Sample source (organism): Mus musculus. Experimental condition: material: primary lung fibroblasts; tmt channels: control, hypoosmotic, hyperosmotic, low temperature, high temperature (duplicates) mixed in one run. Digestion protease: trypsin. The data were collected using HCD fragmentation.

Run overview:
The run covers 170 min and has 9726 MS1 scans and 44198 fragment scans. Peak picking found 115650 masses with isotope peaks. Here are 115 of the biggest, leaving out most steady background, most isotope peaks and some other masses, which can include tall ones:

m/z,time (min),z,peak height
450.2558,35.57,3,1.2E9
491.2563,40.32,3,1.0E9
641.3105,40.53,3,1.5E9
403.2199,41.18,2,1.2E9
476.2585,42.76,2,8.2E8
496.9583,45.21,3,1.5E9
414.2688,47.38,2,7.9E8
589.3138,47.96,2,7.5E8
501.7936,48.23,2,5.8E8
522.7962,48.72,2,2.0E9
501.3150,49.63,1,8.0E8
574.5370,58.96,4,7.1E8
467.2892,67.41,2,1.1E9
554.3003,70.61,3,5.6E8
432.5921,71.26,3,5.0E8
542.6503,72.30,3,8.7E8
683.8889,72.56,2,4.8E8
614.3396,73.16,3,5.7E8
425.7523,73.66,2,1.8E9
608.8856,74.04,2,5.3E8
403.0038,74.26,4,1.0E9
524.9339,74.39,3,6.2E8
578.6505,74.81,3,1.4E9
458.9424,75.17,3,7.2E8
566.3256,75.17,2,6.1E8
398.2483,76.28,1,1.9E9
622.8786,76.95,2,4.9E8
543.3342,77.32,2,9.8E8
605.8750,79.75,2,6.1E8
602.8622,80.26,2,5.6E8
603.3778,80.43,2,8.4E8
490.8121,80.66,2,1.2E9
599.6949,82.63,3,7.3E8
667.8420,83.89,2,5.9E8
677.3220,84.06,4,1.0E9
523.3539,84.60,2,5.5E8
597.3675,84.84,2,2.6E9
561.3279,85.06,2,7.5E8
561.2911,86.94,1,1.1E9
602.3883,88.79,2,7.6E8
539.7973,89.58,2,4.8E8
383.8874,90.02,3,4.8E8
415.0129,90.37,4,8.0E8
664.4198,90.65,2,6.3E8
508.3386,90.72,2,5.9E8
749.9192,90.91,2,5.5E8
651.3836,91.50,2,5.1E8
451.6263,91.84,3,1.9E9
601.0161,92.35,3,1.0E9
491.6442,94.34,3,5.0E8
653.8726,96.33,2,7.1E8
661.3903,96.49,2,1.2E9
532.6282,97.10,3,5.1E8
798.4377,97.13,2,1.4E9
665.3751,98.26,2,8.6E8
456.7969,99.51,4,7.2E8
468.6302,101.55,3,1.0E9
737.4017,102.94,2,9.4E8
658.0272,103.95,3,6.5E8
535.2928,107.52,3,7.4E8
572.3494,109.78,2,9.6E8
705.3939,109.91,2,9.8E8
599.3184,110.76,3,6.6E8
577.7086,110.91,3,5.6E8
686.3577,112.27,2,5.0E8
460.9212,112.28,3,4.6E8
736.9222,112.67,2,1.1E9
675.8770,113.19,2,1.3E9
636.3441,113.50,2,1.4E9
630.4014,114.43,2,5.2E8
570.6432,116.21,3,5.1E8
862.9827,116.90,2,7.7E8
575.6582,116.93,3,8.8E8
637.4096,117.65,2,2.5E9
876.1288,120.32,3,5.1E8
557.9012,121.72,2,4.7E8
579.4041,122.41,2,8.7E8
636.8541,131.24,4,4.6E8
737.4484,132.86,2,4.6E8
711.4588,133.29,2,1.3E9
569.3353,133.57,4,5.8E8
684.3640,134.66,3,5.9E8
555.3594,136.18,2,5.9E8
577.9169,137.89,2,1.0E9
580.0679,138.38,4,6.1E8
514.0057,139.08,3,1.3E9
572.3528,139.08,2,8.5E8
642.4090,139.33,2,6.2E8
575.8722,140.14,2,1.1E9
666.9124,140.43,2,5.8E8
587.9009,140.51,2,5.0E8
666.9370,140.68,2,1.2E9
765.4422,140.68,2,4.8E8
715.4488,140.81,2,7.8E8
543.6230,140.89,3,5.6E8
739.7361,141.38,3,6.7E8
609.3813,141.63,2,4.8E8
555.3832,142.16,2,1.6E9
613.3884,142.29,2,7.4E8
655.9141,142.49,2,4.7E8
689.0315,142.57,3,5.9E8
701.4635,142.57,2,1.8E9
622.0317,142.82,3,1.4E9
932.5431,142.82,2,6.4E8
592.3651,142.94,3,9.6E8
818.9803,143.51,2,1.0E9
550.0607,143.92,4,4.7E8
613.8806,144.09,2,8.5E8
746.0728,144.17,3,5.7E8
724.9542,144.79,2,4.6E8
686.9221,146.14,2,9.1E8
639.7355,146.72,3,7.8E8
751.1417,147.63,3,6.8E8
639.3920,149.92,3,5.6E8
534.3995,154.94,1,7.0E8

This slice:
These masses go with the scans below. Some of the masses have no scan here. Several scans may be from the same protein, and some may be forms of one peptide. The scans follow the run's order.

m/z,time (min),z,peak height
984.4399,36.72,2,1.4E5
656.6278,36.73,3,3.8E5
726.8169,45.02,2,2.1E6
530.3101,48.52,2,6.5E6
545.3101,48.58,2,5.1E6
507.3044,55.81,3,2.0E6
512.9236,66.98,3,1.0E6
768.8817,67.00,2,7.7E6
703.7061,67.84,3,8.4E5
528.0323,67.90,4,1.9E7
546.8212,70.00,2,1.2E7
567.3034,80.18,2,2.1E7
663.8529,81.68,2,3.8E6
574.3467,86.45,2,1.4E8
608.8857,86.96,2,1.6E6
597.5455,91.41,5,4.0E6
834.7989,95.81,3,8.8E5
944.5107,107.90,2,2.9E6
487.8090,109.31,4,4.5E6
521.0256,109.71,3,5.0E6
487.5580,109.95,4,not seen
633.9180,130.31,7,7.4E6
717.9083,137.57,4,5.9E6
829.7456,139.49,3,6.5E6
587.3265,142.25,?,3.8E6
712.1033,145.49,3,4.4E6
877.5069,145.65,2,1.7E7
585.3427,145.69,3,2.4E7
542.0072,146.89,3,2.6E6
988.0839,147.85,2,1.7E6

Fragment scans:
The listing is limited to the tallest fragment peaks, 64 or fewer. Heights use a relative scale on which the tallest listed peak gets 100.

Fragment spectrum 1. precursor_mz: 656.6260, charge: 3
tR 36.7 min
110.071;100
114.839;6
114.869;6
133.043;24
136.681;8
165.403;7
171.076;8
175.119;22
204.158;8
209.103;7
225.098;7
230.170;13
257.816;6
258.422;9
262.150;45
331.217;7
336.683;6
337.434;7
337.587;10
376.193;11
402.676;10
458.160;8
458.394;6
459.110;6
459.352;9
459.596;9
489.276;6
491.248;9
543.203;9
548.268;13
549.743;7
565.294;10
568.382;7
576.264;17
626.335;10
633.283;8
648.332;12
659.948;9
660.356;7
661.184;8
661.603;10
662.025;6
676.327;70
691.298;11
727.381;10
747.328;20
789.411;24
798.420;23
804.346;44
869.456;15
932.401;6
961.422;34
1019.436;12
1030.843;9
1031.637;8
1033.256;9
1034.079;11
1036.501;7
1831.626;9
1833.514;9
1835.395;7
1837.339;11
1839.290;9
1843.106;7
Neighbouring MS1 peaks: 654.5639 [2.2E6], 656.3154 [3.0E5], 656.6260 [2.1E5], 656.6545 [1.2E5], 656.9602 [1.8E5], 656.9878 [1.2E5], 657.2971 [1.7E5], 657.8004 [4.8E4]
Peaks accounted for:
- 175.119: y1 +R
- 262.150: y2 +S
- 691.298: y6
- 804.346: y7 +P[Oxidation]
- 402.676: y7²⁺
- 932.401: y9 +GA
- 1019.436: y10 +S
- 331.217: b1 +[TMT6plex]-T
- 491.248: b2 +C[Carbamidomethyl]
- 548.268: b3 +G
- 676.327: b4 +Q
- 789.411: b5 +I
- 648.332: a4
- 543.203: internal P[Oxidation]GEQD
- 133.043: C(cam) immonium
- 230.170: whole tag
Rank 1: [TMT6plex]-TC[Carbamidomethyl]GQIC[Carbamidomethyl]SGAP[Oxidation]GEQDSR
Confidence: 90%

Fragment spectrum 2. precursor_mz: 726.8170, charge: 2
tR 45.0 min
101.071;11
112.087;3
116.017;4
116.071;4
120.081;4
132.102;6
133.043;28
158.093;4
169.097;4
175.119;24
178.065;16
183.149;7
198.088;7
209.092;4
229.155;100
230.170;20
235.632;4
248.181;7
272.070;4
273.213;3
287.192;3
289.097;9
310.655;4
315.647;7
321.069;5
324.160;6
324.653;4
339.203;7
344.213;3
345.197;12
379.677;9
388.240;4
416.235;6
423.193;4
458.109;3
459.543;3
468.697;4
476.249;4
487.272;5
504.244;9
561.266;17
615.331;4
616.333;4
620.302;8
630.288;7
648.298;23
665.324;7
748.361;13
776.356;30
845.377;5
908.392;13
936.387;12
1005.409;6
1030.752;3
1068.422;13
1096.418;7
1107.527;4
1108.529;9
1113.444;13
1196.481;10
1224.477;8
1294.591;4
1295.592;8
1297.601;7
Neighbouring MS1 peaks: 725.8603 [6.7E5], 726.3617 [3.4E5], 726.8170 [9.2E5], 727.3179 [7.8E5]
Peaks accounted for:
- 132.102: y1 +I
- 229.155: y2 +P
- 287.192: b1 +[TMT6plex]-G
- 344.213: b2 +G
- 504.244: b3 +C[Carbamidomethyl]
- 561.266: b4 +G
- 648.298: b5 +S
- 776.356: b6 +Q
- 936.387: b7 +C[Carbamidomethyl]
- 1096.418: b8 +C[Carbamidomethyl]
- 1224.477: b9 +Q
- 339.203: y3-H2O
- 630.288: b5-H2O
- 476.249: a3
- 620.302: a5
- 748.361: a6
- 908.392: a7
- 1068.422: a8
- 1196.481: a9
- 101.071: Q immonium
- 133.043: C(cam) immonium
- 230.170: whole tag
Rank 1: [TMT6plex]-GGC[Carbamidomethyl]GSQC[Carbamidomethyl]C[Carbamidomethyl]QPI
Confidence: 99%

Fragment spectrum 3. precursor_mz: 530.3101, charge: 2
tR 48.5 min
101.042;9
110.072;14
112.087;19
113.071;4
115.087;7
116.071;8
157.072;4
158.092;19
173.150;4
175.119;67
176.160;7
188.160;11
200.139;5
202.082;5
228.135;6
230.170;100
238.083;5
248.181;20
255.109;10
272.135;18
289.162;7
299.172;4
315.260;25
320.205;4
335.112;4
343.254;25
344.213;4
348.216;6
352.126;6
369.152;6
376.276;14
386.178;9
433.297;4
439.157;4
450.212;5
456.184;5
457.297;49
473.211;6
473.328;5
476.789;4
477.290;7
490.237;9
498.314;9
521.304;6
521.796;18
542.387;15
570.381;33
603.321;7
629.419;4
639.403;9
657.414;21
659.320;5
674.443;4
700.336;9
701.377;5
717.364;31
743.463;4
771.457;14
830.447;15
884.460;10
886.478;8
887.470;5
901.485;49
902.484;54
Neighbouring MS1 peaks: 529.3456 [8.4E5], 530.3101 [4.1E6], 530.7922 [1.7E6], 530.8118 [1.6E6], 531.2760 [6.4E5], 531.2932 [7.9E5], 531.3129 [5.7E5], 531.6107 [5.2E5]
Peaks accounted for:
- 175.119: y1 +R
- 289.162: y2 +N
- 490.237: y4 +SN
- 603.321: y5 +L
- 717.364: y6 +N
- 343.254: b1 +[TMT6plex]-I
- 457.297: b2 +N
- 570.381: b3 +L
- 657.414: b4 +S
- 771.457: b5 +N
- 158.092: y1-NH3
- 272.135: y2-NH3
- 386.178: y3-NH3
- 473.211: y4-NH3
- 700.336: y6-NH3
- 639.403: b4-H2O
- 315.260: a1
- 542.387: a3
- 629.419: a4
- 743.463: a5
- 521.304: precursor-H2O²⁺
- 521.796: precursor-NH3²⁺
- 200.139: internal NL-CO
- 202.082: internal SN
- 228.135: internal NL
- 112.087: R-NH3 immonium
- 230.170: whole tag
Rank 1: [TMT6plex]-INLSNNR
Confidence: 85%
Other candidates: [TMT6plex]-LNLSNNR (prob. 10%)

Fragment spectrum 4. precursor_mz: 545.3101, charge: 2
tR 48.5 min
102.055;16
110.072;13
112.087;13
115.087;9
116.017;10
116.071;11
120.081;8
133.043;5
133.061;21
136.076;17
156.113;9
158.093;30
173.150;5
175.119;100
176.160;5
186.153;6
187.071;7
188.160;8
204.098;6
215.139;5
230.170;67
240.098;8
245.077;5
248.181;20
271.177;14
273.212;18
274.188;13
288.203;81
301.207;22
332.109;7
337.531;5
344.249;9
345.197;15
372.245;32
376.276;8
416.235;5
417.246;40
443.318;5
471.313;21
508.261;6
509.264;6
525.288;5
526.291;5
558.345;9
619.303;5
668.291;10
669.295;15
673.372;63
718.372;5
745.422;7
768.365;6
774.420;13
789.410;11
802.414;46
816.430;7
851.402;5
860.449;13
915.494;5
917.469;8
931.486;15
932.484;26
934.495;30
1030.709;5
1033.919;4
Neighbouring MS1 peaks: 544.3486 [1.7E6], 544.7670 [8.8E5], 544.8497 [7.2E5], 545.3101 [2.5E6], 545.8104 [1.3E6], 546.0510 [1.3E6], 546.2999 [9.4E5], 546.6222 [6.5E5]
Peaks accounted for:
- 175.119: y1 +R
- 288.203: y2 +L
- 417.246: y3 +E
- 619.303: y5 +SD
- 718.372: y6 +V
- 789.410: y7 +A
- 301.207: b1 +[TMT6plex]-A
- 372.245: b2 +A
- 471.313: b3 +V
- 558.345: b4 +S
- 673.372: b5 +D
- 802.414: b6 +E
- 915.494: b7 +L
- 158.093: y1-NH3
- 271.177: y2-NH3
- 273.212: a1
- 344.249: a2
- 443.318: a3
- 774.420: a6
- 245.077: internal DE
- 332.109: internal SDE
- 102.055: E immonium
- 112.087: R-NH3 immonium
- 230.170: whole tag
Rank 1: [TMT6plex]-AAVSDELR
Confidence: 99%

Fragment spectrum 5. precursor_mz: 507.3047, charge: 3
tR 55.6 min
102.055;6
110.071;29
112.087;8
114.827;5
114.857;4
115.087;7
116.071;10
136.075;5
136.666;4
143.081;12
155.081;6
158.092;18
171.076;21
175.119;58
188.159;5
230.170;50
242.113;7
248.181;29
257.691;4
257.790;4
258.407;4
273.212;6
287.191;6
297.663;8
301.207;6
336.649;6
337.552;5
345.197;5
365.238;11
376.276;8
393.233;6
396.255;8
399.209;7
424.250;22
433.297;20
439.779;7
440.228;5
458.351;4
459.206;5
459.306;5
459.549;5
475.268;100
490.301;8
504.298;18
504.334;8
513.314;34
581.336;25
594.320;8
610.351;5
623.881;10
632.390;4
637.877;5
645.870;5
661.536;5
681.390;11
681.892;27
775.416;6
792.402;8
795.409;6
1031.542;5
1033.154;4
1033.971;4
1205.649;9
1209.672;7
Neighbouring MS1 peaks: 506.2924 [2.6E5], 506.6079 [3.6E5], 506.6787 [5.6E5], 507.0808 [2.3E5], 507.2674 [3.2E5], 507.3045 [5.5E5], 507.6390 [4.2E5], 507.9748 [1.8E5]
Peaks accounted for:
- 175.119: y1 +R
- 513.314: y5
- 610.351: y9²⁺
- 301.207: b1 +[TMT6plex]-A
- 439.779: b4²⁺ +GYK[TMT6plex]
- 504.298: b5²⁺ +E
- 581.336: b7²⁺ +PG
- 637.877: b8²⁺ +I
- 158.092: y1-NH3
- 273.212: a1
- 102.055: E immonium
- 112.087: R-NH3 immonium
- 136.075: Y immonium
- 230.170: whole tag
Rank 1: [TMT6plex]-AGYK[TMT6plex]EPGIAR
Confidence: 98%

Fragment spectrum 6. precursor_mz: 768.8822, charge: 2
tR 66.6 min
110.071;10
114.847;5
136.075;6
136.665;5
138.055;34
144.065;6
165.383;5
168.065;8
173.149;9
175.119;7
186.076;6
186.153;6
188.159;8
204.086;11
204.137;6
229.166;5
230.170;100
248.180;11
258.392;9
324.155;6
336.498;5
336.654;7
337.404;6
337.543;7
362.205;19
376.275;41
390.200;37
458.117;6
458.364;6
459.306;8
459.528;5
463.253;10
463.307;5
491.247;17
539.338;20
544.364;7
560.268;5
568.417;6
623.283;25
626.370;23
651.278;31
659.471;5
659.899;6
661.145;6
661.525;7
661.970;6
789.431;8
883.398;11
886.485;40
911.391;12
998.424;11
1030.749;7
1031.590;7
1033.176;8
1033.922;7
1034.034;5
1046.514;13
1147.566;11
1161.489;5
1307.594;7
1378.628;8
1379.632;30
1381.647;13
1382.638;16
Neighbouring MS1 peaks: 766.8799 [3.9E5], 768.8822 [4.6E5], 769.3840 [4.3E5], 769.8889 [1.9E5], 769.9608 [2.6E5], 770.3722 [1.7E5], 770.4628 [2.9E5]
Peaks accounted for:
- 376.275: y1 +K[TMT6plex]
- 539.338: y2 +Y
- 626.370: y3 +S
- 789.431: y4 +Y
- 886.485: y5 +P
- 1046.514: y6 +C[Carbamidomethyl]
- 1147.566: y7 +T
- 390.200: b1 +[TMT6plex]-C[Carbamidomethyl]
- 491.247: b2 +T
- 651.278: b3 +C[Carbamidomethyl]
- 911.391: b5 +PY
- 998.424: b6 +S
- 1161.489: b7 +Y
- 362.205: a1
- 463.253: a2
- 623.283: a3
- 883.398: a5
- 136.075: Y immonium
- 230.170: whole tag
Rank 1: [TMT6plex]-C[Carbamidomethyl]TC[Carbamidomethyl]PYSYK[TMT6plex]
Confidence: 99%

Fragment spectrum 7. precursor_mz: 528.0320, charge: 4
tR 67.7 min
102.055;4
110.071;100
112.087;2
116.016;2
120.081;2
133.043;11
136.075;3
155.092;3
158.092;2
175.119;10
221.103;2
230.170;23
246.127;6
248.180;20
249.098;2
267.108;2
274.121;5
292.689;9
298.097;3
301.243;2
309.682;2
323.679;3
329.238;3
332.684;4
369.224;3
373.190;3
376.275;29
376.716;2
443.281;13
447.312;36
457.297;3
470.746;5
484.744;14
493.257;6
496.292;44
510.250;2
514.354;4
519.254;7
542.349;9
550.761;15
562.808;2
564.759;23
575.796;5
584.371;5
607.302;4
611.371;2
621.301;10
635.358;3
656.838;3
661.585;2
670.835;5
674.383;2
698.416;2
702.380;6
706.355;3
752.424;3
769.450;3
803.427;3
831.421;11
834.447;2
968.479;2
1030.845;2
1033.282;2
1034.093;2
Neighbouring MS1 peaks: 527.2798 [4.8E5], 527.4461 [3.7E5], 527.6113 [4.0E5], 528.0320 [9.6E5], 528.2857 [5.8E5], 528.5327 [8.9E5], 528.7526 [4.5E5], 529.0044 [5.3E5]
Peaks accounted for:
- 376.275: y1 +K[TMT6plex]
- 447.312: y2 +A
- 584.371: y3 +H
- 292.689: y3²⁺
- 698.416: y4 +N
- 769.450: y5 +A
- 329.238: b1 +[TMT6plex]-V
- 443.281: b2 +N
- 542.349: b3 +V
- 702.380: b4 +C[Carbamidomethyl]
- 831.421: b5 +E
- 968.479: b6 +H
- 484.744: b6²⁺
- 564.759: b7²⁺ +C[Carbamidomethyl]
- 621.301: b8²⁺ +L
- 670.835: b9²⁺ +V
- 706.355: b10²⁺ +A
- 752.424: y5-NH3
- 376.716: y5-NH3²⁺
- 562.808: y8-NH3²⁺
- 301.243: a1
- 514.354: a3
- 674.383: a4
- 803.427: a5
- 246.127: internal C[Carbamidomethyl]L-CO
- 249.098: internal EH-H2O
- 267.108: internal EH
- 274.121: internal C[Carbamidomethyl]L
- 298.097: internal HC[Carbamidomethyl]
- 373.190: internal C[Carbamidomethyl]LV
- 510.250: internal HC[Carbamidomethyl]LV
- 102.055: E immonium
- 110.071: H immonium
- 133.043: C(cam) immonium
- 230.170: whole tag
Rank 1: [TMT6plex]-VNVC[Carbamidomethyl]EHC[Carbamidomethyl]LVANHAK[TMT6plex]
Confidence: 99%

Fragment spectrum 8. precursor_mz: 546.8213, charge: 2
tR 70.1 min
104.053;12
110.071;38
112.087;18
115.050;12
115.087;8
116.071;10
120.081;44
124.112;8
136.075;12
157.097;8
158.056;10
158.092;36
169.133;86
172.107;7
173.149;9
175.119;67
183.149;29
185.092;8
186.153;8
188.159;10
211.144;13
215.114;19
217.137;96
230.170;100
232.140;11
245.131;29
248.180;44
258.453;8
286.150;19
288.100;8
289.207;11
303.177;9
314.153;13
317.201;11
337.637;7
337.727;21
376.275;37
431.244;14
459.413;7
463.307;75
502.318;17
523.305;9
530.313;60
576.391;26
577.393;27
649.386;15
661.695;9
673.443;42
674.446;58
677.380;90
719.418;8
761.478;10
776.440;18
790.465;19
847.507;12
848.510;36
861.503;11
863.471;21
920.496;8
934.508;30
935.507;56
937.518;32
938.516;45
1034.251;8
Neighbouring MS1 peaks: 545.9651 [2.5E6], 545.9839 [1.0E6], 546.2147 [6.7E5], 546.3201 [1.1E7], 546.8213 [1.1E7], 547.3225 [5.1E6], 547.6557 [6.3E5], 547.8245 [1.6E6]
Peaks accounted for:
- 175.119: y1 +R
- 232.140: y2 +G
- 303.177: y3 +A
- 719.418: y7
- 776.440: y8 +G
- 317.201: b1 +[TMT6plex]-S
- 431.244: b3 +GG
- 530.313: b4 +V
- 677.380: b5 +F
- 790.465: b6 +I
- 861.503: b7 +A
- 158.092: y1-NH3
- 215.114: y2-NH3
- 286.150: y3-NH3
- 289.207: a1
- 502.318: a4
- 649.386: a5
- 112.087: R-NH3 immonium
- 120.081: F immonium
- 230.170: whole tag
Rank 1: [TMT6plex]-SGGVFIAGR
Confidence: 99%

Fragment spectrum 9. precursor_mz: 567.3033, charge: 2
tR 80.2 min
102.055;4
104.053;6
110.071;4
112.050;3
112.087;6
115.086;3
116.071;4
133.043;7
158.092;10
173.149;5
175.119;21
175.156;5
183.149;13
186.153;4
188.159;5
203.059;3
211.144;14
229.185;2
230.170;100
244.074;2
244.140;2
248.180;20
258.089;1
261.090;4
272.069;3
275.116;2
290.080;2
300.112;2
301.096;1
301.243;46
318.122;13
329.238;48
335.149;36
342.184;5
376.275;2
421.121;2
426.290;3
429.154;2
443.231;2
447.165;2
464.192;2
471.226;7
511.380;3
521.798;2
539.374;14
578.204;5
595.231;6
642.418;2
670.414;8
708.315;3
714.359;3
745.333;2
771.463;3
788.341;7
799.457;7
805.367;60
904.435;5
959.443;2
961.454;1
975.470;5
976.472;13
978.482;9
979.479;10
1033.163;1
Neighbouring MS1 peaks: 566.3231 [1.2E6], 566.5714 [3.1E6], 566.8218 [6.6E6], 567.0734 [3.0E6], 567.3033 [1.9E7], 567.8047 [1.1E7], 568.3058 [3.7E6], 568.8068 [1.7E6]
Peaks accounted for:
- 175.119: y1 +R
- 335.149: y2 +C[Carbamidomethyl]
- 464.192: y3 +E
- 595.231: y4 +M
- 708.315: y5 +I
- 805.367: y6 +P
- 329.238: b1 +[TMT6plex]-V
- 426.290: b2 +P
- 539.374: b3 +I
- 670.414: b4 +M
- 799.457: b5 +E
- 158.092: y1-NH3
- 318.122: y2-NH3
- 447.165: y3-NH3
- 578.204: y4-NH3
- 788.341: y6-NH3
- 301.243: a1
- 511.380: a3
- 642.418: a4
- 771.463: a5
- 183.149: internal PI-CO
- 211.144: internal PI
- 261.090: internal ME
- 272.069: internal EC[Carbamidomethyl]-H2O
- 290.080: internal EC[Carbamidomethyl]
- 342.184: internal PIM
- 421.121: internal MEC[Carbamidomethyl]
- 471.226: internal PIME
- 102.055: E immonium
- 104.053: M immonium
- 112.087: R-NH3 immonium
- 133.043: C(cam) immonium
- 230.170: whole tag
Rank 1: [TMT6plex]-VPIMEC[Carbamidomethyl]R
Confidence: 99%

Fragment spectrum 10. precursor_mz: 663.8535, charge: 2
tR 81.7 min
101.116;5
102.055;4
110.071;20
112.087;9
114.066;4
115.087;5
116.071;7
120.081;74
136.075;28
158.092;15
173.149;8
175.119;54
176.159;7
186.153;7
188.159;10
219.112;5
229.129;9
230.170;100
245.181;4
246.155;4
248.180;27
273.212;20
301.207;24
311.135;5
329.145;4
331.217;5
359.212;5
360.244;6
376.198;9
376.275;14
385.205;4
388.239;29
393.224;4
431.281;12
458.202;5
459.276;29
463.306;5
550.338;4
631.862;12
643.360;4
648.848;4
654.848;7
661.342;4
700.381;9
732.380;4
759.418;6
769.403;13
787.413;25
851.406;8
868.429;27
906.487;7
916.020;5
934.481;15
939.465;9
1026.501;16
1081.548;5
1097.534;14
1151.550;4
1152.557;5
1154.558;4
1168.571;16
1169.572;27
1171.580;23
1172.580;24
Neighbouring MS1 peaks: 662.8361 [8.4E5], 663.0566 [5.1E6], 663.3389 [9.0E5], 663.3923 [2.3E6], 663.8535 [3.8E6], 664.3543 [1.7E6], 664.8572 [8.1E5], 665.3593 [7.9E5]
Peaks accounted for:
- 175.119: y1 +R
- 246.155: y2 +A
- 393.224: y3 +F
- 868.429: y8
- 939.465: y9 +A
- 1026.501: y10 +S
- 301.207: b1 +[TMT6plex]-A
- 388.239: b2 +S
- 459.276: b3 +A
- 643.360: b5 +PS
- 700.381: b6 +G
- 787.413: b7 +S
- 934.481: b8 +F
- 1081.548: b9 +F
- 158.092: y1-NH3
- 229.129: y2-NH3
- 376.198: y3-NH3
- 851.406: y8-NH3
- 769.403: b7-H2O
- 273.212: a1
- 360.244: a2
- 431.281: a3
- 759.418: a7
- 906.487: a8
- 654.848: precursor-H2O²⁺
- 219.112: internal FA
- 329.145: internal PSGS
- 112.087: R-NH3 immonium
- 120.081: F immonium
- 230.170: whole tag
Rank 1: [TMT6plex]-ASAPSGSFFAR
Confidence: 99%

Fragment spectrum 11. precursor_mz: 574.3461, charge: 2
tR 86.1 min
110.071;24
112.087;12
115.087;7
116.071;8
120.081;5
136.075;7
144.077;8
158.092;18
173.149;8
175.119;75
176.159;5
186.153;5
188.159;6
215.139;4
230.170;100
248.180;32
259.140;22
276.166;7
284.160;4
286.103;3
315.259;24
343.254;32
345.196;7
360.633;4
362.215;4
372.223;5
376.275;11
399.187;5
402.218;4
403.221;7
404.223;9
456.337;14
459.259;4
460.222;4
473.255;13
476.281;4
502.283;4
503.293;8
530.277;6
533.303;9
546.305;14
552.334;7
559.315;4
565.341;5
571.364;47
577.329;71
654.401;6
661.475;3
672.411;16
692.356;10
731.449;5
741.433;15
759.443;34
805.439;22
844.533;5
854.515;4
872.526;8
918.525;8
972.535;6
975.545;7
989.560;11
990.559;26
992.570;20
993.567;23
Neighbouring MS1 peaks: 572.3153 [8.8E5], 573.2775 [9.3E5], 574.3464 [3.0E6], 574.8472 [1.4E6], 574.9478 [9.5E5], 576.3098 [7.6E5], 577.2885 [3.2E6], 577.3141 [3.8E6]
Peaks accounted for:
- 175.119: y1 +R
- 276.166: y2 +T
- 476.281: y4 +SL
- 577.329: y5 +T
- 692.356: y6 +D
- 805.439: y7 +I
- 403.221: y7²⁺
- 343.254: b1 +[TMT6plex]-I
- 456.337: b2 +I
- 571.364: b3 +D
- 672.411: b4 +T
- 759.443: b5 +S
- 872.526: b6 +L
- 158.092: y1-NH3
- 259.140: y2-NH3
- 372.223: y3-NH3
- 459.259: y4-NH3
- 559.315: y5-H2O
- 654.401: b4-H2O
- 741.433: b5-H2O
- 854.515: b6-H2O
- 315.259: a1
- 731.449: a5
- 844.533: a6
- 565.341: precursor-H2O²⁺
- 215.139: internal LT
- 112.087: R-NH3 immonium
- 230.170: whole tag
Rank 1: [TMT6plex]-IIDTSLTR
Confidence: 99%

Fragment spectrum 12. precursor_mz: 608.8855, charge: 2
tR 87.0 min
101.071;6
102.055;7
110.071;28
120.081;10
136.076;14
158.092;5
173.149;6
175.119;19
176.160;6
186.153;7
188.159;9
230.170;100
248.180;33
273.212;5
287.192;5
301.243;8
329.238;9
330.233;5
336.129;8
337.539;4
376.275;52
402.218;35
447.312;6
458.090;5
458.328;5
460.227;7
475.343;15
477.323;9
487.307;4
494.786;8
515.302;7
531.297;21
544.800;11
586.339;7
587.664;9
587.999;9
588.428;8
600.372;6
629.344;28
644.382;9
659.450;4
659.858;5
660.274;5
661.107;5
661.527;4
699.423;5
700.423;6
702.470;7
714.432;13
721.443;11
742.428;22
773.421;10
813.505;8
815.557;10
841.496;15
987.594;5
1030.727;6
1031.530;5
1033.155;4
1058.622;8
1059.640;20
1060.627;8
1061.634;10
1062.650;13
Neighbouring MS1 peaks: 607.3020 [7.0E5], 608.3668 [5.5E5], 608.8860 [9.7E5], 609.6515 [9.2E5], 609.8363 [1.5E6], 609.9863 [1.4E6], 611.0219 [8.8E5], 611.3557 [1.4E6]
Peaks accounted for:
- 376.275: y1 +K[TMT6plex]
- 475.343: y2 +V
- 588.428: y3 +L
- 702.470: y4 +N
- 815.557: y5 +I
- 287.192: b1 +[TMT6plex]-G
- 402.218: b2 +D
- 515.302: b3 +I
- 629.344: b4 +N
- 742.428: b5 +L
- 841.496: b6 +V
- 487.307: a3
- 714.432: a5
- 813.505: a6
- 600.372: precursor-NH3²⁺
- 230.170: whole tag
Rank 1: [TMT6plex]-GDINLVK[TMT6plex]
Confidence: 99%

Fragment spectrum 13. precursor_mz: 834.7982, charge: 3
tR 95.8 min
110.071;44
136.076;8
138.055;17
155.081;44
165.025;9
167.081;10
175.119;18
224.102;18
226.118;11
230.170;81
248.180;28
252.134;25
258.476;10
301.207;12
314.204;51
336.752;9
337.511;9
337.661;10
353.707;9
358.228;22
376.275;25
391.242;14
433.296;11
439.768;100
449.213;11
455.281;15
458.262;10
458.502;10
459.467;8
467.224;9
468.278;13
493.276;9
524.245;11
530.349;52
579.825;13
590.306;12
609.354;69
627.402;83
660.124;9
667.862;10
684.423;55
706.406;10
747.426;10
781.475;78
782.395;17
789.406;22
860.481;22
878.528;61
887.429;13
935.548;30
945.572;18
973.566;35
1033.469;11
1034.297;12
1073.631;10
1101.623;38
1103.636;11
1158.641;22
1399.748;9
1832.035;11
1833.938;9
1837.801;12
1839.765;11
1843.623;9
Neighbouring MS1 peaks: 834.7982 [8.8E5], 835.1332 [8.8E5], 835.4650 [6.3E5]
Peaks accounted for:
- 376.275: y1 +K[TMT6plex]
- 433.296: y2 +G
- 530.349: y3 +P
- 627.402: y4 +P
- 314.204: y4²⁺
- 684.423: y5 +G
- 781.475: y6 +P
- 391.242: y6²⁺
- 878.528: y7 +P
- 439.768: y7²⁺
- 935.548: y8 +G
- 468.278: y8²⁺
- 1103.636: y10 +PA
- 301.207: b1 +[TMT6plex]-A
- 358.228: b2 +G
- 455.281: b3 +P
- 609.354: b5 +PG
- 706.406: b6 +P
- 860.481: b8 +PG
- 973.566: b9 +L
- 1101.623: b10 +Q
- 1158.641: b11 +G
- 1399.748: b14 +PSG
- 945.572: a9
- 1073.631: a10
- 155.081: internal GP
- 226.118: internal GPA
- 252.134: internal GPP
- 467.224: internal PSGPAG
- 493.276: internal PPGLQ
- 230.170: whole tag
Rank 1: [TMT6plex]-AGPPGPPGLQGPSGPAGPPGPPGK[TMT6plex]
Confidence: 99%

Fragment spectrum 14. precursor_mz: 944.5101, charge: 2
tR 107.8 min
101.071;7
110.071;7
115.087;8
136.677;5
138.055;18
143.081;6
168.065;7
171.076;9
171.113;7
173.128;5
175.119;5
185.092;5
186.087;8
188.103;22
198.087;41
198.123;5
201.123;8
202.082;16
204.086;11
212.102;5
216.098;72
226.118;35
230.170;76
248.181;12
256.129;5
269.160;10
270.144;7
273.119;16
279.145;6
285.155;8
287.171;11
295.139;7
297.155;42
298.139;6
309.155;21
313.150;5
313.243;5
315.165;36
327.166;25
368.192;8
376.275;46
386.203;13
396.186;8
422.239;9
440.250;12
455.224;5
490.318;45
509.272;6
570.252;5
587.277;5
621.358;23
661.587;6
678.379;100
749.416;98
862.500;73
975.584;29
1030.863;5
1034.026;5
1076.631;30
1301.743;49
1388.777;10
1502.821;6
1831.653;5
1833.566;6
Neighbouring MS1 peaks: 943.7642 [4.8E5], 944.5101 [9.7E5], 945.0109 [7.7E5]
Peaks accounted for:
- 376.275: y1 +K[TMT6plex]
- 490.318: y2 +N
- 621.358: y3 +M
- 678.379: y4 +G
- 749.416: y5 +A
- 862.500: y6 +L
- 975.584: y7 +L
- 1076.631: y8 +T
- 1301.743: y10 +PQ
- 1388.777: y11 +S
- 1502.821: y12 +N
- 216.098: b2 +NT
- 315.165: b3 +V
- 386.203: b4 +A
- 587.277: b6 +NS
- 198.087: b2-H2O
- 297.155: b3-H2O
- 298.139: b3-NH3
- 368.192: b4-H2O
- 570.252: b6-NH3
- 188.103: a2
- 287.171: a3
- 171.113: internal VA
- 173.128: internal TV-CO
- 185.092: internal SP
- 186.087: internal AN
- 198.123: internal PQ-CO
- 201.123: internal TV
- 202.082: internal NS
- 226.118: internal PQ
- 273.119: internal ANS
- 285.155: internal VAN
- 295.139: internal SPQ-H2O
- 309.155: internal PQT-H2O
- 313.150: internal SPQ
- 327.166: internal PQT
- 440.250: internal PQTL
- 101.071: Q immonium
- 230.170: whole tag
Rank 1: NTVANSPQTLLAGMNK[TMT6plex]
Confidence: 99%

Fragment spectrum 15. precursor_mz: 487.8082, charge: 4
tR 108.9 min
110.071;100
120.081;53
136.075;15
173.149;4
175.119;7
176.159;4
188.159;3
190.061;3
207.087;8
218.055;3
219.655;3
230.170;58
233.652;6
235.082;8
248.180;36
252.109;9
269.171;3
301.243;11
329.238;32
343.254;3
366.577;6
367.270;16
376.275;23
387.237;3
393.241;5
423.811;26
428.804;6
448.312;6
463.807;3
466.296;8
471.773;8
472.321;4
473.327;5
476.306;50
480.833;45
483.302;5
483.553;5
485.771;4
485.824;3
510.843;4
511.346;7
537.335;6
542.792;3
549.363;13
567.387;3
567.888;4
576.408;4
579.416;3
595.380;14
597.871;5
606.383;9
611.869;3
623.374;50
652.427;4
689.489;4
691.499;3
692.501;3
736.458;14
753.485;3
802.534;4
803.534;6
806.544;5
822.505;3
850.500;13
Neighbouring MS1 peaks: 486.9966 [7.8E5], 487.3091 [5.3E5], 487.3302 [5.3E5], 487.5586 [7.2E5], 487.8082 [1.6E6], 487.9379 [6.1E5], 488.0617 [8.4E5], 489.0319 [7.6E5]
Peaks accounted for:
- 376.275: y1 +K[TMT6plex]
- 367.270: y2²⁺ +K[TMT6plex]
- 423.811: y3²⁺ +I
- 480.833: y4²⁺ +N
- 549.363: y5²⁺ +H
- 366.577: y5³⁺
- 606.383: y6²⁺ +N
- 329.238: b1 +[TMT6plex]-V
- 476.306: b2 +F
- 623.374: b3 +F
- 736.458: b4 +I
- 850.500: b5 +N
- 472.321: y4-NH3²⁺
- 597.871: y6-NH3²⁺
- 485.771: b6-NH3²⁺
- 542.792: b7-NH3²⁺
- 301.243: a1
- 448.312: a2
- 595.380: a3
- 822.505: a5
- 483.302: precursor-NH3⁴⁺
- 252.109: internal NH
- 110.071: H immonium
- 120.081: F immonium
- 230.170: whole tag
- 483.553: precursor-NH3⁴⁺ iso1
Rank 1: [TMT6plex]-VFFINHNIK[TMT6plex]K[TMT6plex] picked at isotope +1
Confidence: 99%

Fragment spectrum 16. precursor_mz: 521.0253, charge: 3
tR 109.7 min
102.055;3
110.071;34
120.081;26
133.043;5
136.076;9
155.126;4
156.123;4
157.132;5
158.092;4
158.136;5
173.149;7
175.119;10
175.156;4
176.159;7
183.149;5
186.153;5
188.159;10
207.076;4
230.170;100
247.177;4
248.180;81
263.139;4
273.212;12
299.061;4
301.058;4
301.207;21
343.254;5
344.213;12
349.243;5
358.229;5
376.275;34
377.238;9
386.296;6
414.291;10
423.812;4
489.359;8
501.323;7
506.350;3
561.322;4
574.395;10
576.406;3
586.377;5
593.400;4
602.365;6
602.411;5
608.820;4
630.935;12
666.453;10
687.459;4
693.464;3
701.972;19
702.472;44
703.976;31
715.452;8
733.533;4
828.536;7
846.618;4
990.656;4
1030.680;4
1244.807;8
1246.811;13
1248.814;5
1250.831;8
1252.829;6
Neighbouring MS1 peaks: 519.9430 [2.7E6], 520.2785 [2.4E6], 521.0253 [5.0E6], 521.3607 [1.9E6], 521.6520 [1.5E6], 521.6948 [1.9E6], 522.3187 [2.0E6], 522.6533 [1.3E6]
Peaks accounted for:
- 376.275: y1 +K[TMT6plex]
- 733.533: y2 +K[TMT6plex]
- 846.618: y3 +L
- 423.812: y3²⁺
- 574.395: y6²⁺ +STL
- 630.935: y7²⁺ +I
- 301.207: b1 +[TMT6plex]-A
- 414.291: b2 +I
- 501.323: b3 +S
- 602.365: b4 +T
- 715.452: b5 +L
- 828.536: b6 +L
- 593.400: b7²⁺ +K[TMT6plex]
- 273.212: a1
- 386.296: a2
- 687.459: a5
- 230.170: whole tag
Rank 1: [TMT6plex]-AISTLLK[TMT6plex]K[TMT6plex]
Confidence: 99%

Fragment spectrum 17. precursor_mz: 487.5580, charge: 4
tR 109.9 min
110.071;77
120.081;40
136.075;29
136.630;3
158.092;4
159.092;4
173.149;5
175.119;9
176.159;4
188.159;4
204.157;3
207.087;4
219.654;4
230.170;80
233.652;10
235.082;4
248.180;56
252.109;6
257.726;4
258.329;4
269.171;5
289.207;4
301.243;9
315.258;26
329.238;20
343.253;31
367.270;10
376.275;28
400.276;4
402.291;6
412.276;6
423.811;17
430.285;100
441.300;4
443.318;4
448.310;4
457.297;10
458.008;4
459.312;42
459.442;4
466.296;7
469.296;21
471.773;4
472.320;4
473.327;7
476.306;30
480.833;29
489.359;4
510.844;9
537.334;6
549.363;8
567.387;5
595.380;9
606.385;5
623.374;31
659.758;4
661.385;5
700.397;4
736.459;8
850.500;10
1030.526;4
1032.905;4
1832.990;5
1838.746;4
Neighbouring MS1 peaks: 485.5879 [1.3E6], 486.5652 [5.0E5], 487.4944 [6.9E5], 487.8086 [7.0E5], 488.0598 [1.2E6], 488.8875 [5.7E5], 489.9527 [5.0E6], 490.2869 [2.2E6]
Peaks accounted for:
- 376.275: y1 +K[TMT6plex]
- 367.270: y2²⁺ +K[TMT6plex]
- 423.811: y3²⁺ +I
- 480.833: y4²⁺ +N
- 549.363: y5²⁺ +H
- 606.385: y6²⁺ +N
- 329.238: b1 +[TMT6plex]-V
- 476.306: b2 +F
- 623.374: b3 +F
- 736.459: b4 +I
- 850.500: b5 +N
- 472.320: y4-NH3²⁺
- 301.243: a1
- 448.310: a2
- 595.380: a3
- 110.071: H immonium
- 120.081: F immonium
- 230.170: whole tag
Rank 1: [TMT6plex]-VFFINHNIK[TMT6plex]K[TMT6plex]
Confidence: 99%

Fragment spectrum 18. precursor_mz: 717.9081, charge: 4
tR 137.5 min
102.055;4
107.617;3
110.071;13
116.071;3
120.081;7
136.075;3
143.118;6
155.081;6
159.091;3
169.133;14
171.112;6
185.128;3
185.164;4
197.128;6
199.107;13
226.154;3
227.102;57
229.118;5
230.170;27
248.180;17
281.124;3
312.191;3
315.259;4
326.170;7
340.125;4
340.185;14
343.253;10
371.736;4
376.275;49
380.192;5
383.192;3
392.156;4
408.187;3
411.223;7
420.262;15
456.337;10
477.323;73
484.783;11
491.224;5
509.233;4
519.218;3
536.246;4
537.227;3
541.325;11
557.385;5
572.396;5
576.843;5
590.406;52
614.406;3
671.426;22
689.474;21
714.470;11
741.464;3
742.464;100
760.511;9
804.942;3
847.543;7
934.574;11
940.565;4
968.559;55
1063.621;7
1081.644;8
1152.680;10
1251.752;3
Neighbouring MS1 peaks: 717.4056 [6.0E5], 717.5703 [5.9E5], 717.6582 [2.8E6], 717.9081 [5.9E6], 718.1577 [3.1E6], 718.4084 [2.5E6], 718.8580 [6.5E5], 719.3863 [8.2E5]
Peaks accounted for:
- 376.275: y1 +K[TMT6plex]
- 477.323: y2 +T
- 590.406: y3 +L
- 689.474: y4 +V
- 760.511: y5 +A
- 847.543: y6 +S
- 934.574: y7 +S
- 1063.621: y8 +E
- 343.253: b1 +[TMT6plex]-I
- 456.337: b2 +I
- 557.385: b3 +T
- 614.406: b4 +G
- 671.426: b5 +G
- 742.464: b6 +A
- 968.559: b8 +PE
- 1081.644: b9 +L
- 1152.680: b10 +A
- 1251.752: b11 +V
- 572.396: y3-H2O
- 315.259: a1
- 714.470: a6
- 940.565: a8
- 143.118: internal AV-CO
- 155.081: internal GP
- 169.133: internal PV-CO
- 171.112: internal AV
- 185.128: internal LA
- 197.128: internal PV
- 199.107: internal PE-CO
- 227.102: internal PE
- 229.118: internal VE
- 326.170: internal PVE
- 340.185: internal PEL
- 383.192: internal GPVE
- 411.223: internal APEL
- 102.055: E immonium
- 230.170: whole tag
Rank 1: [TMT6plex]-IITGGAPELAVEGNGPVESSAVLTK[TMT6plex] picked at isotope +1
Confidence: 98%

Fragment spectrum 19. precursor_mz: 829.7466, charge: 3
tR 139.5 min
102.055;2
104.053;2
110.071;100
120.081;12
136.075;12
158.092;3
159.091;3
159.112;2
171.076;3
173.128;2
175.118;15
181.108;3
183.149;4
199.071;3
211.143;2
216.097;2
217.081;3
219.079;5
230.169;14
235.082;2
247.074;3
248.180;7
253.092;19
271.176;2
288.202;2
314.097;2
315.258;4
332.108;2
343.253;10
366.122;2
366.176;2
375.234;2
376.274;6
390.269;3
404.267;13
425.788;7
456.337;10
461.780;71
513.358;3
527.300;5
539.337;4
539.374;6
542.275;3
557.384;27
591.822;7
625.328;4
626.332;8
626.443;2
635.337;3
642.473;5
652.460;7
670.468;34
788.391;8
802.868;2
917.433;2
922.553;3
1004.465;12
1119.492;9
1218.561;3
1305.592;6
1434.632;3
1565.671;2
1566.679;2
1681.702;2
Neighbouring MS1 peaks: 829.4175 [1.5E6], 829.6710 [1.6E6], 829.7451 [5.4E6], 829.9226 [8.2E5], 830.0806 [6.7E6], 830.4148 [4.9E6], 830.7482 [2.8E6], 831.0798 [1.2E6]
Peaks accounted for:
- 175.118: y1 +R
- 288.202: y2 +L
- 375.234: y3 +S
- 625.328: y5 +YS
- 788.391: y6 +Y
- 917.433: y7 +E
- 1004.465: y8 +S
- 1119.492: y9 +D
- 1218.561: y10 +V
- 1305.592: y11 +S
- 1434.632: y12 +E
- 1565.671: y13 +M
- 343.253: b1 +[TMT6plex]-L
- 456.337: b2 +I
- 557.384: b3 +T
- 670.468: b4 +L
- 404.267: b5²⁺ +H
- 922.553: b6 +D
- 461.780: b6²⁺
- 527.300: b7²⁺ +M
- 591.822: b8²⁺ +E
- 635.337: b9²⁺ +S
- 158.092: y1-NH3
- 271.176: y2-NH3
- 539.374: b3-H2O
- 652.460: b4-H2O
- 626.332: b9-H2O²⁺
- 315.258: a1
- 642.473: a4
- 199.071: internal ES-H2O
- 217.081: internal ES
- 219.079: internal DM-CO
- 247.074: internal DM
- 253.092: internal HD
- 314.097: internal DSE-H2O
- 332.108: internal DSE
- 366.176: internal LHD
- 102.055: E immonium
- 104.053: M immonium
- 110.071: H immonium
- 136.075: Y immonium
- 230.169: whole tag
- 1566.679: y13 iso1
Rank 1: [TMT6plex]-LITLHDMESVDSEYYSSLR
Confidence: 99%

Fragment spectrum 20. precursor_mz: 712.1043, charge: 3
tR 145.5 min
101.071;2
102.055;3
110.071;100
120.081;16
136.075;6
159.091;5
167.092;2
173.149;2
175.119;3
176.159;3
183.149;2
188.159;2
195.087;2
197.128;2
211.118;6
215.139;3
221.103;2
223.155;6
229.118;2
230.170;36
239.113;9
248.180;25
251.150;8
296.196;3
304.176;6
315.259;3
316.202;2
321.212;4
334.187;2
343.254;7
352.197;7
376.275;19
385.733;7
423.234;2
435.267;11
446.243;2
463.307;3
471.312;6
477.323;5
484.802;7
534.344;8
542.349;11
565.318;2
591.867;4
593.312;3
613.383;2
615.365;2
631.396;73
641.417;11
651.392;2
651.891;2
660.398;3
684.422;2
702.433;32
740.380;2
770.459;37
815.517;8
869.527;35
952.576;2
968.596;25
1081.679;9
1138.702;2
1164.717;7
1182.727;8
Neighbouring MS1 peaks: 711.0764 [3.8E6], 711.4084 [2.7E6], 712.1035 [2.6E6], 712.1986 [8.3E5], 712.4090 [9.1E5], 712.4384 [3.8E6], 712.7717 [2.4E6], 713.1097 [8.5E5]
Peaks accounted for:
- 376.275: y1 +K[TMT6plex]
- 477.323: y2 +T
- 534.344: y3 +G
- 631.396: y4 +P
- 316.202: y4²⁺
- 702.433: y5 +A
- 815.517: y6 +L
- 952.576: y7 +H
- 343.254: b1 +[TMT6plex]-L
- 471.312: b2 +Q
- 542.349: b3 +A
- 641.417: b4 +V
- 770.459: b5 +E
- 869.527: b6 +V
- 968.596: b7 +V
- 1081.679: b8 +I
- 1182.727: b9 +T
- 660.398: b10²⁺ +H
- 613.383: y4-H2O
- 684.422: y5-H2O
- 1164.717: b9-H2O
- 651.392: b10-H2O²⁺
- 315.259: a1
- 197.128: internal IT-H2O
- 211.118: internal TH-CO
- 215.139: internal IT
- 221.103: internal TH-H2O
- 223.155: internal HL-CO
- 229.118: internal VE
- 239.113: internal TH
- 251.150: internal HL
- 334.187: internal ITH-H2O
- 352.197: internal ITH
- 423.234: internal THLA
- 101.071: Q immonium
- 102.055: E immonium
- 110.071: H immonium
- 230.170: whole tag
- 651.891: b10-H2O²⁺ iso1
Rank 1: [TMT6plex]-LQAVEVVITHLAPGTK[TMT6plex]
Confidence: 99%

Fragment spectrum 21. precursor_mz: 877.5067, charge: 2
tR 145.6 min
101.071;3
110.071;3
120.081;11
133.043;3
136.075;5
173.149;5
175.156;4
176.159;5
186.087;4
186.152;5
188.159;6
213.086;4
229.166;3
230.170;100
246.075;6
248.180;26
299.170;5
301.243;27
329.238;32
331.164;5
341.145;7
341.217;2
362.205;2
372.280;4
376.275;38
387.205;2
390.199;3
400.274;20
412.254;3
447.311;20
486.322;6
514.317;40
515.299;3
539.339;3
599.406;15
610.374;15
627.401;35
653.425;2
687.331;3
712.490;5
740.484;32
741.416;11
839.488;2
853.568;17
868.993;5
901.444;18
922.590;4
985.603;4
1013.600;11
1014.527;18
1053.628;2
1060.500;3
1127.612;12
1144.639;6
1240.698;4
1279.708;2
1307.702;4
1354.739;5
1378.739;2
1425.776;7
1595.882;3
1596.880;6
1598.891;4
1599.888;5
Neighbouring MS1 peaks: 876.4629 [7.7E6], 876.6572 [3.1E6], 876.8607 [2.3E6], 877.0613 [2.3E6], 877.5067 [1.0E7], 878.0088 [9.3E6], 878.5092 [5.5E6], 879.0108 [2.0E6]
Peaks accounted for:
- 376.275: y1 +K[TMT6plex]
- 447.311: y2 +A
- 610.374: y3 +Y
- 741.416: y4 +M
- 901.444: y5 +C[Carbamidomethyl]
- 1014.527: y6 +L
- 1127.612: y7 +L
- 1240.698: y8 +L
- 1354.739: y9 +N
- 1425.776: y10 +A
- 329.238: b1 +[TMT6plex]-V
- 400.274: b2 +A
- 514.317: b3 +N
- 627.401: b4 +L
- 740.484: b5 +L
- 853.568: b6 +L
- 1013.600: b7 +C[Carbamidomethyl]
- 1144.639: b8 +M
- 1307.702: b9 +Y
- 1378.739: b10 +A
- 301.243: a1
- 372.280: a2
- 486.322: a3
- 599.406: a4
- 712.490: a5
- 985.603: a7
- 1279.708: a9
- 868.993: precursor-NH3²⁺
- 186.087: internal AN
- 299.170: internal ANL
- 341.217: internal NLL
- 387.205: internal LLC[Carbamidomethyl]
- 412.254: internal ANLL
- 133.043: C(cam) immonium
- 136.075: Y immonium
- 230.170: whole tag
Rank 1: [TMT6plex]-VANLLLC[Carbamidomethyl]MYAK[TMT6plex]
Confidence: 99%

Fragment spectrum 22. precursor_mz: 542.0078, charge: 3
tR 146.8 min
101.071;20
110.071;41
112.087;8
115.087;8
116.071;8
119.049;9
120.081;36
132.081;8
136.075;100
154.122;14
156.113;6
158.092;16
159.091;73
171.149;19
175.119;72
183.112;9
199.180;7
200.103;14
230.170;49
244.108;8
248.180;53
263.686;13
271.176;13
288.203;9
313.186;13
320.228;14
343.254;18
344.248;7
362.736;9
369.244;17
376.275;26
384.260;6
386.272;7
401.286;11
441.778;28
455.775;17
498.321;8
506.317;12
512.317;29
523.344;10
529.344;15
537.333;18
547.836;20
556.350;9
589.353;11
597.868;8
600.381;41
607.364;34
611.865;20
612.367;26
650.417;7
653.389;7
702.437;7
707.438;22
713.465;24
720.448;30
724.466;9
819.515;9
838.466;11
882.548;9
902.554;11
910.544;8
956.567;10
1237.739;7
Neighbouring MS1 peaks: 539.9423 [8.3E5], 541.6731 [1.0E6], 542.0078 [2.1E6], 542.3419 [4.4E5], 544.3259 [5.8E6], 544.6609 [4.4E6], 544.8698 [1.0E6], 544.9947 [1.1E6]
Peaks accounted for:
- 175.119: y1 +R
- 288.203: y2 +L
- 401.286: y3 +L
- 529.344: y4 +Q
- 600.381: y5 +A
- 713.465: y6 +L
- 956.567: y8 +GW
- 1237.739: y11 +PAL
- 386.272: b1 +[TMT6plex]-R
- 724.466: b5
- 362.736: b5²⁺
- 910.544: b6 +W
- 455.775: b6²⁺
- 512.317: b7²⁺ +L
- 547.836: b8²⁺ +A
- 611.865: b9²⁺ +Q
- 158.092: y1-NH3
- 271.176: y2-NH3
- 384.260: y3-NH3
- 537.333: b3-NH3
- 650.417: b4-NH3
- 707.438: b5-NH3
- 882.548: a6
- 313.186: internal LAQ
- 101.071: Q immonium
- 112.087: R-NH3 immonium
- 159.091: W immonium
- 230.170: whole tag
- 612.367: b9²⁺ iso1
Rank 1: [TMT6plex]-RPALGWLAQLLR picked at isotope +1
Confidence: 99%

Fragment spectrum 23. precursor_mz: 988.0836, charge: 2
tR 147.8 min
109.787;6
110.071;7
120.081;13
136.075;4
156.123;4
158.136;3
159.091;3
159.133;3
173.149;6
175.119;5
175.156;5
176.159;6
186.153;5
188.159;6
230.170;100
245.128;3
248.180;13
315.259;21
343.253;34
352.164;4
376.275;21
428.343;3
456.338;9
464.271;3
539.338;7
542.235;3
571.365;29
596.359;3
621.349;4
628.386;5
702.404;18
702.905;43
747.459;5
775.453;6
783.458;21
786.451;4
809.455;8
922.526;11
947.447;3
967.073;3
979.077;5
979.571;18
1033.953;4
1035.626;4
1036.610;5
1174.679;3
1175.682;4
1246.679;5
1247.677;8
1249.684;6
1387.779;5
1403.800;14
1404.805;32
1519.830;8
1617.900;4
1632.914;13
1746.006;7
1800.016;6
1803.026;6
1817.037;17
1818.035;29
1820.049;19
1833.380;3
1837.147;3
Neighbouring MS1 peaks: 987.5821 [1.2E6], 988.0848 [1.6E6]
Peaks accounted for:
- 376.275: y1 +K[TMT6plex]
- 539.338: y2 +Y
- 783.458: y4 +PF
- 1403.800: y9
- 702.404: y9²⁺
- 343.253: b1 +[TMT6plex]-L
- 456.338: b2 +L
- 571.365: b3 +D
- 628.386: b4 +G
- 775.453: b5 +F
- 922.526: b6 +F
- 596.359: b8²⁺ +IR
- 1174.679: b8-NH3
- 315.259: a1
- 428.343: a2
- 747.459: a5
- 979.077: precursor-NH3²⁺
- 352.164: internal GFF
- 120.081: F immonium
- 136.075: Y immonium
- 230.170: whole tag
- 702.905: y9²⁺ iso1
- 979.571: precursor-NH3²⁺ iso1
- 1175.682: b8-NH3 iso1
- 1404.805: y9 iso1
Rank 1: [TMT6plex]-LLDGFFIRPFYK[TMT6plex] picked at isotope +1
Confidence: 99%

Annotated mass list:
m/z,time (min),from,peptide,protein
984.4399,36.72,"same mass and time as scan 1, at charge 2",[TMT6plex]-TC[Carbamidomethyl]GQIC[Carbamidomethyl]SGAP[Oxidation]GEQDSR,Emilin1
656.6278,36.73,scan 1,[TMT6plex]-TC[Carbamidomethyl]GQIC[Carbamidomethyl]SGAP[Oxidation]GEQDSR,Emilin1
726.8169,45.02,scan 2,[TMT6plex]-GGC[Carbamidomethyl]GSQC[Carbamidomethyl]C[Carbamidomethyl]QPI,Slit3
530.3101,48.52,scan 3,[TMT6plex]-INLSNNR,Slit3 (or a close relative)
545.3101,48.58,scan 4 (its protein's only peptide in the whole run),[TMT6plex]-AAVSDELR,Frmd4a (rests on one peptide)
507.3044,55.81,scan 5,[TMT6plex]-AGYK[TMT6plex]EPGIAR,Slit3
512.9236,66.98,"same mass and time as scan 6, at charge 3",[TMT6plex]-C[Carbamidomethyl]TC[Carbamidomethyl]PYSYK[TMT6plex],Slit3
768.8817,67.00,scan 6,[TMT6plex]-C[Carbamidomethyl]TC[Carbamidomethyl]PYSYK[TMT6plex],Slit3
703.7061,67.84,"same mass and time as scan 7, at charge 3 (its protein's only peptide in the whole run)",[TMT6plex]-VNVC[Carbamidomethyl]EHC[Carbamidomethyl]LVANHAK[TMT6plex],Zfpl1 (rests on one peptide)
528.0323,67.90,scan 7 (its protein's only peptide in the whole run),[TMT6plex]-VNVC[Carbamidomethyl]EHC[Carbamidomethyl]LVANHAK[TMT6plex],Zfpl1 (rests on one peptide)
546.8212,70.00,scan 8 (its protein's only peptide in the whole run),[TMT6plex]-SGGVFIAGR,Galc (rests on one peptide)
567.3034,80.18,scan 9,[TMT6plex]-VPIMEC[Carbamidomethyl]R,Slit3
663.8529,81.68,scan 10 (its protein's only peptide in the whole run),[TMT6plex]-ASAPSGSFFAR,Gas2 (rests on one peptide)
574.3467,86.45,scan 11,[TMT6plex]-IIDTSLTR,Fkbp11
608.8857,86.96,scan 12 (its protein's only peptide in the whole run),[TMT6plex]-GDINLVK[TMT6plex],Bmpr2 (rests on one peptide)
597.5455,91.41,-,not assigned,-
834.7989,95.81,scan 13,[TMT6plex]-AGPPGPPGLQGPSGPAGPPGPPGK[TMT6plex],Emilin1
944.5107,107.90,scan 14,NTVANSPQTLLAGMNK[TMT6plex],Abce1
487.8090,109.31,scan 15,[TMT6plex]-VFFINHNIK[TMT6plex]K[TMT6plex] picked at isotope +1,Nedd4
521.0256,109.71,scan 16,[TMT6plex]-AISTLLK[TMT6plex]K[TMT6plex],Cstf3
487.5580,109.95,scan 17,[TMT6plex]-VFFINHNIK[TMT6plex]K[TMT6plex],Nedd4
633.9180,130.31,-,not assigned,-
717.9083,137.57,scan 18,[TMT6plex]-IITGGAPELAVEGNGPVESSAVLTK[TMT6plex] picked at isotope +1,Cstf3
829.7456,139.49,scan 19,[TMT6plex]-LITLHDMESVDSEYYSSLR,Nedd4
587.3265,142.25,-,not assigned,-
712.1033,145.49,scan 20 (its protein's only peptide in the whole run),[TMT6plex]-LQAVEVVITHLAPGTK[TMT6plex],Carhsp1 (rests on one peptide)
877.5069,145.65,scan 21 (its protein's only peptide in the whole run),[TMT6plex]-VANLLLC[Carbamidomethyl]MYAK[TMT6plex],Lamtor2 (rests on one peptide)
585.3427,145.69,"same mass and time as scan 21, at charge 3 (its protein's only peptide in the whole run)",[TMT6plex]-VANLLLC[Carbamidomethyl]MYAK[TMT6plex],Lamtor2 (rests on one peptide)
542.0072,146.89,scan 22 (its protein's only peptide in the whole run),[TMT6plex]-RPALGWLAQLLR picked at isotope +1,Zfpl1 (rests on one peptide)
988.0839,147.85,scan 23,[TMT6plex]-LLDGFFIRPFYK[TMT6plex] picked at isotope +1,Nedd4 (or a close relative)

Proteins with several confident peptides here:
- Scans 1 and 13: 2 peptides of EMILIN-1 (Emilin1, Q99K41). These scans cover residues 478-493 and 820-843 of its 1017 residues.
- Scans 2, 3, 5, 6 and 9: 5 peptides of Slit homolog 3 protein (Slit3, Q9WVB4). These scans cover residues 562-568, 874-883, 941-948 and 1473-1490 of its 1523 residues. 1 of the peptides could also come from a close relative.
- Scans 7 and 22: 2 peptides of Zinc finger protein-like 1 (Zfpl1, Q9DB43). These scans cover residues 21-34 and 238-249 of its 310 residues.
- Scans 15, 17, 19 and 23: 3 peptides of E3 ubiquitin-protein ligase NEDD4 (Nedd4, P46935). These scans cover residues 476-485, 638-649 and 655-673 of its 887 residues. 1 of the peptides could also come from a close relative.
- Scans 16 and 18: 2 peptides of Cleavage stimulation factor subunit 3 (Cstf3, Q99LI7). These scans cover residues 331-338 and 658-682 of its 717 residues.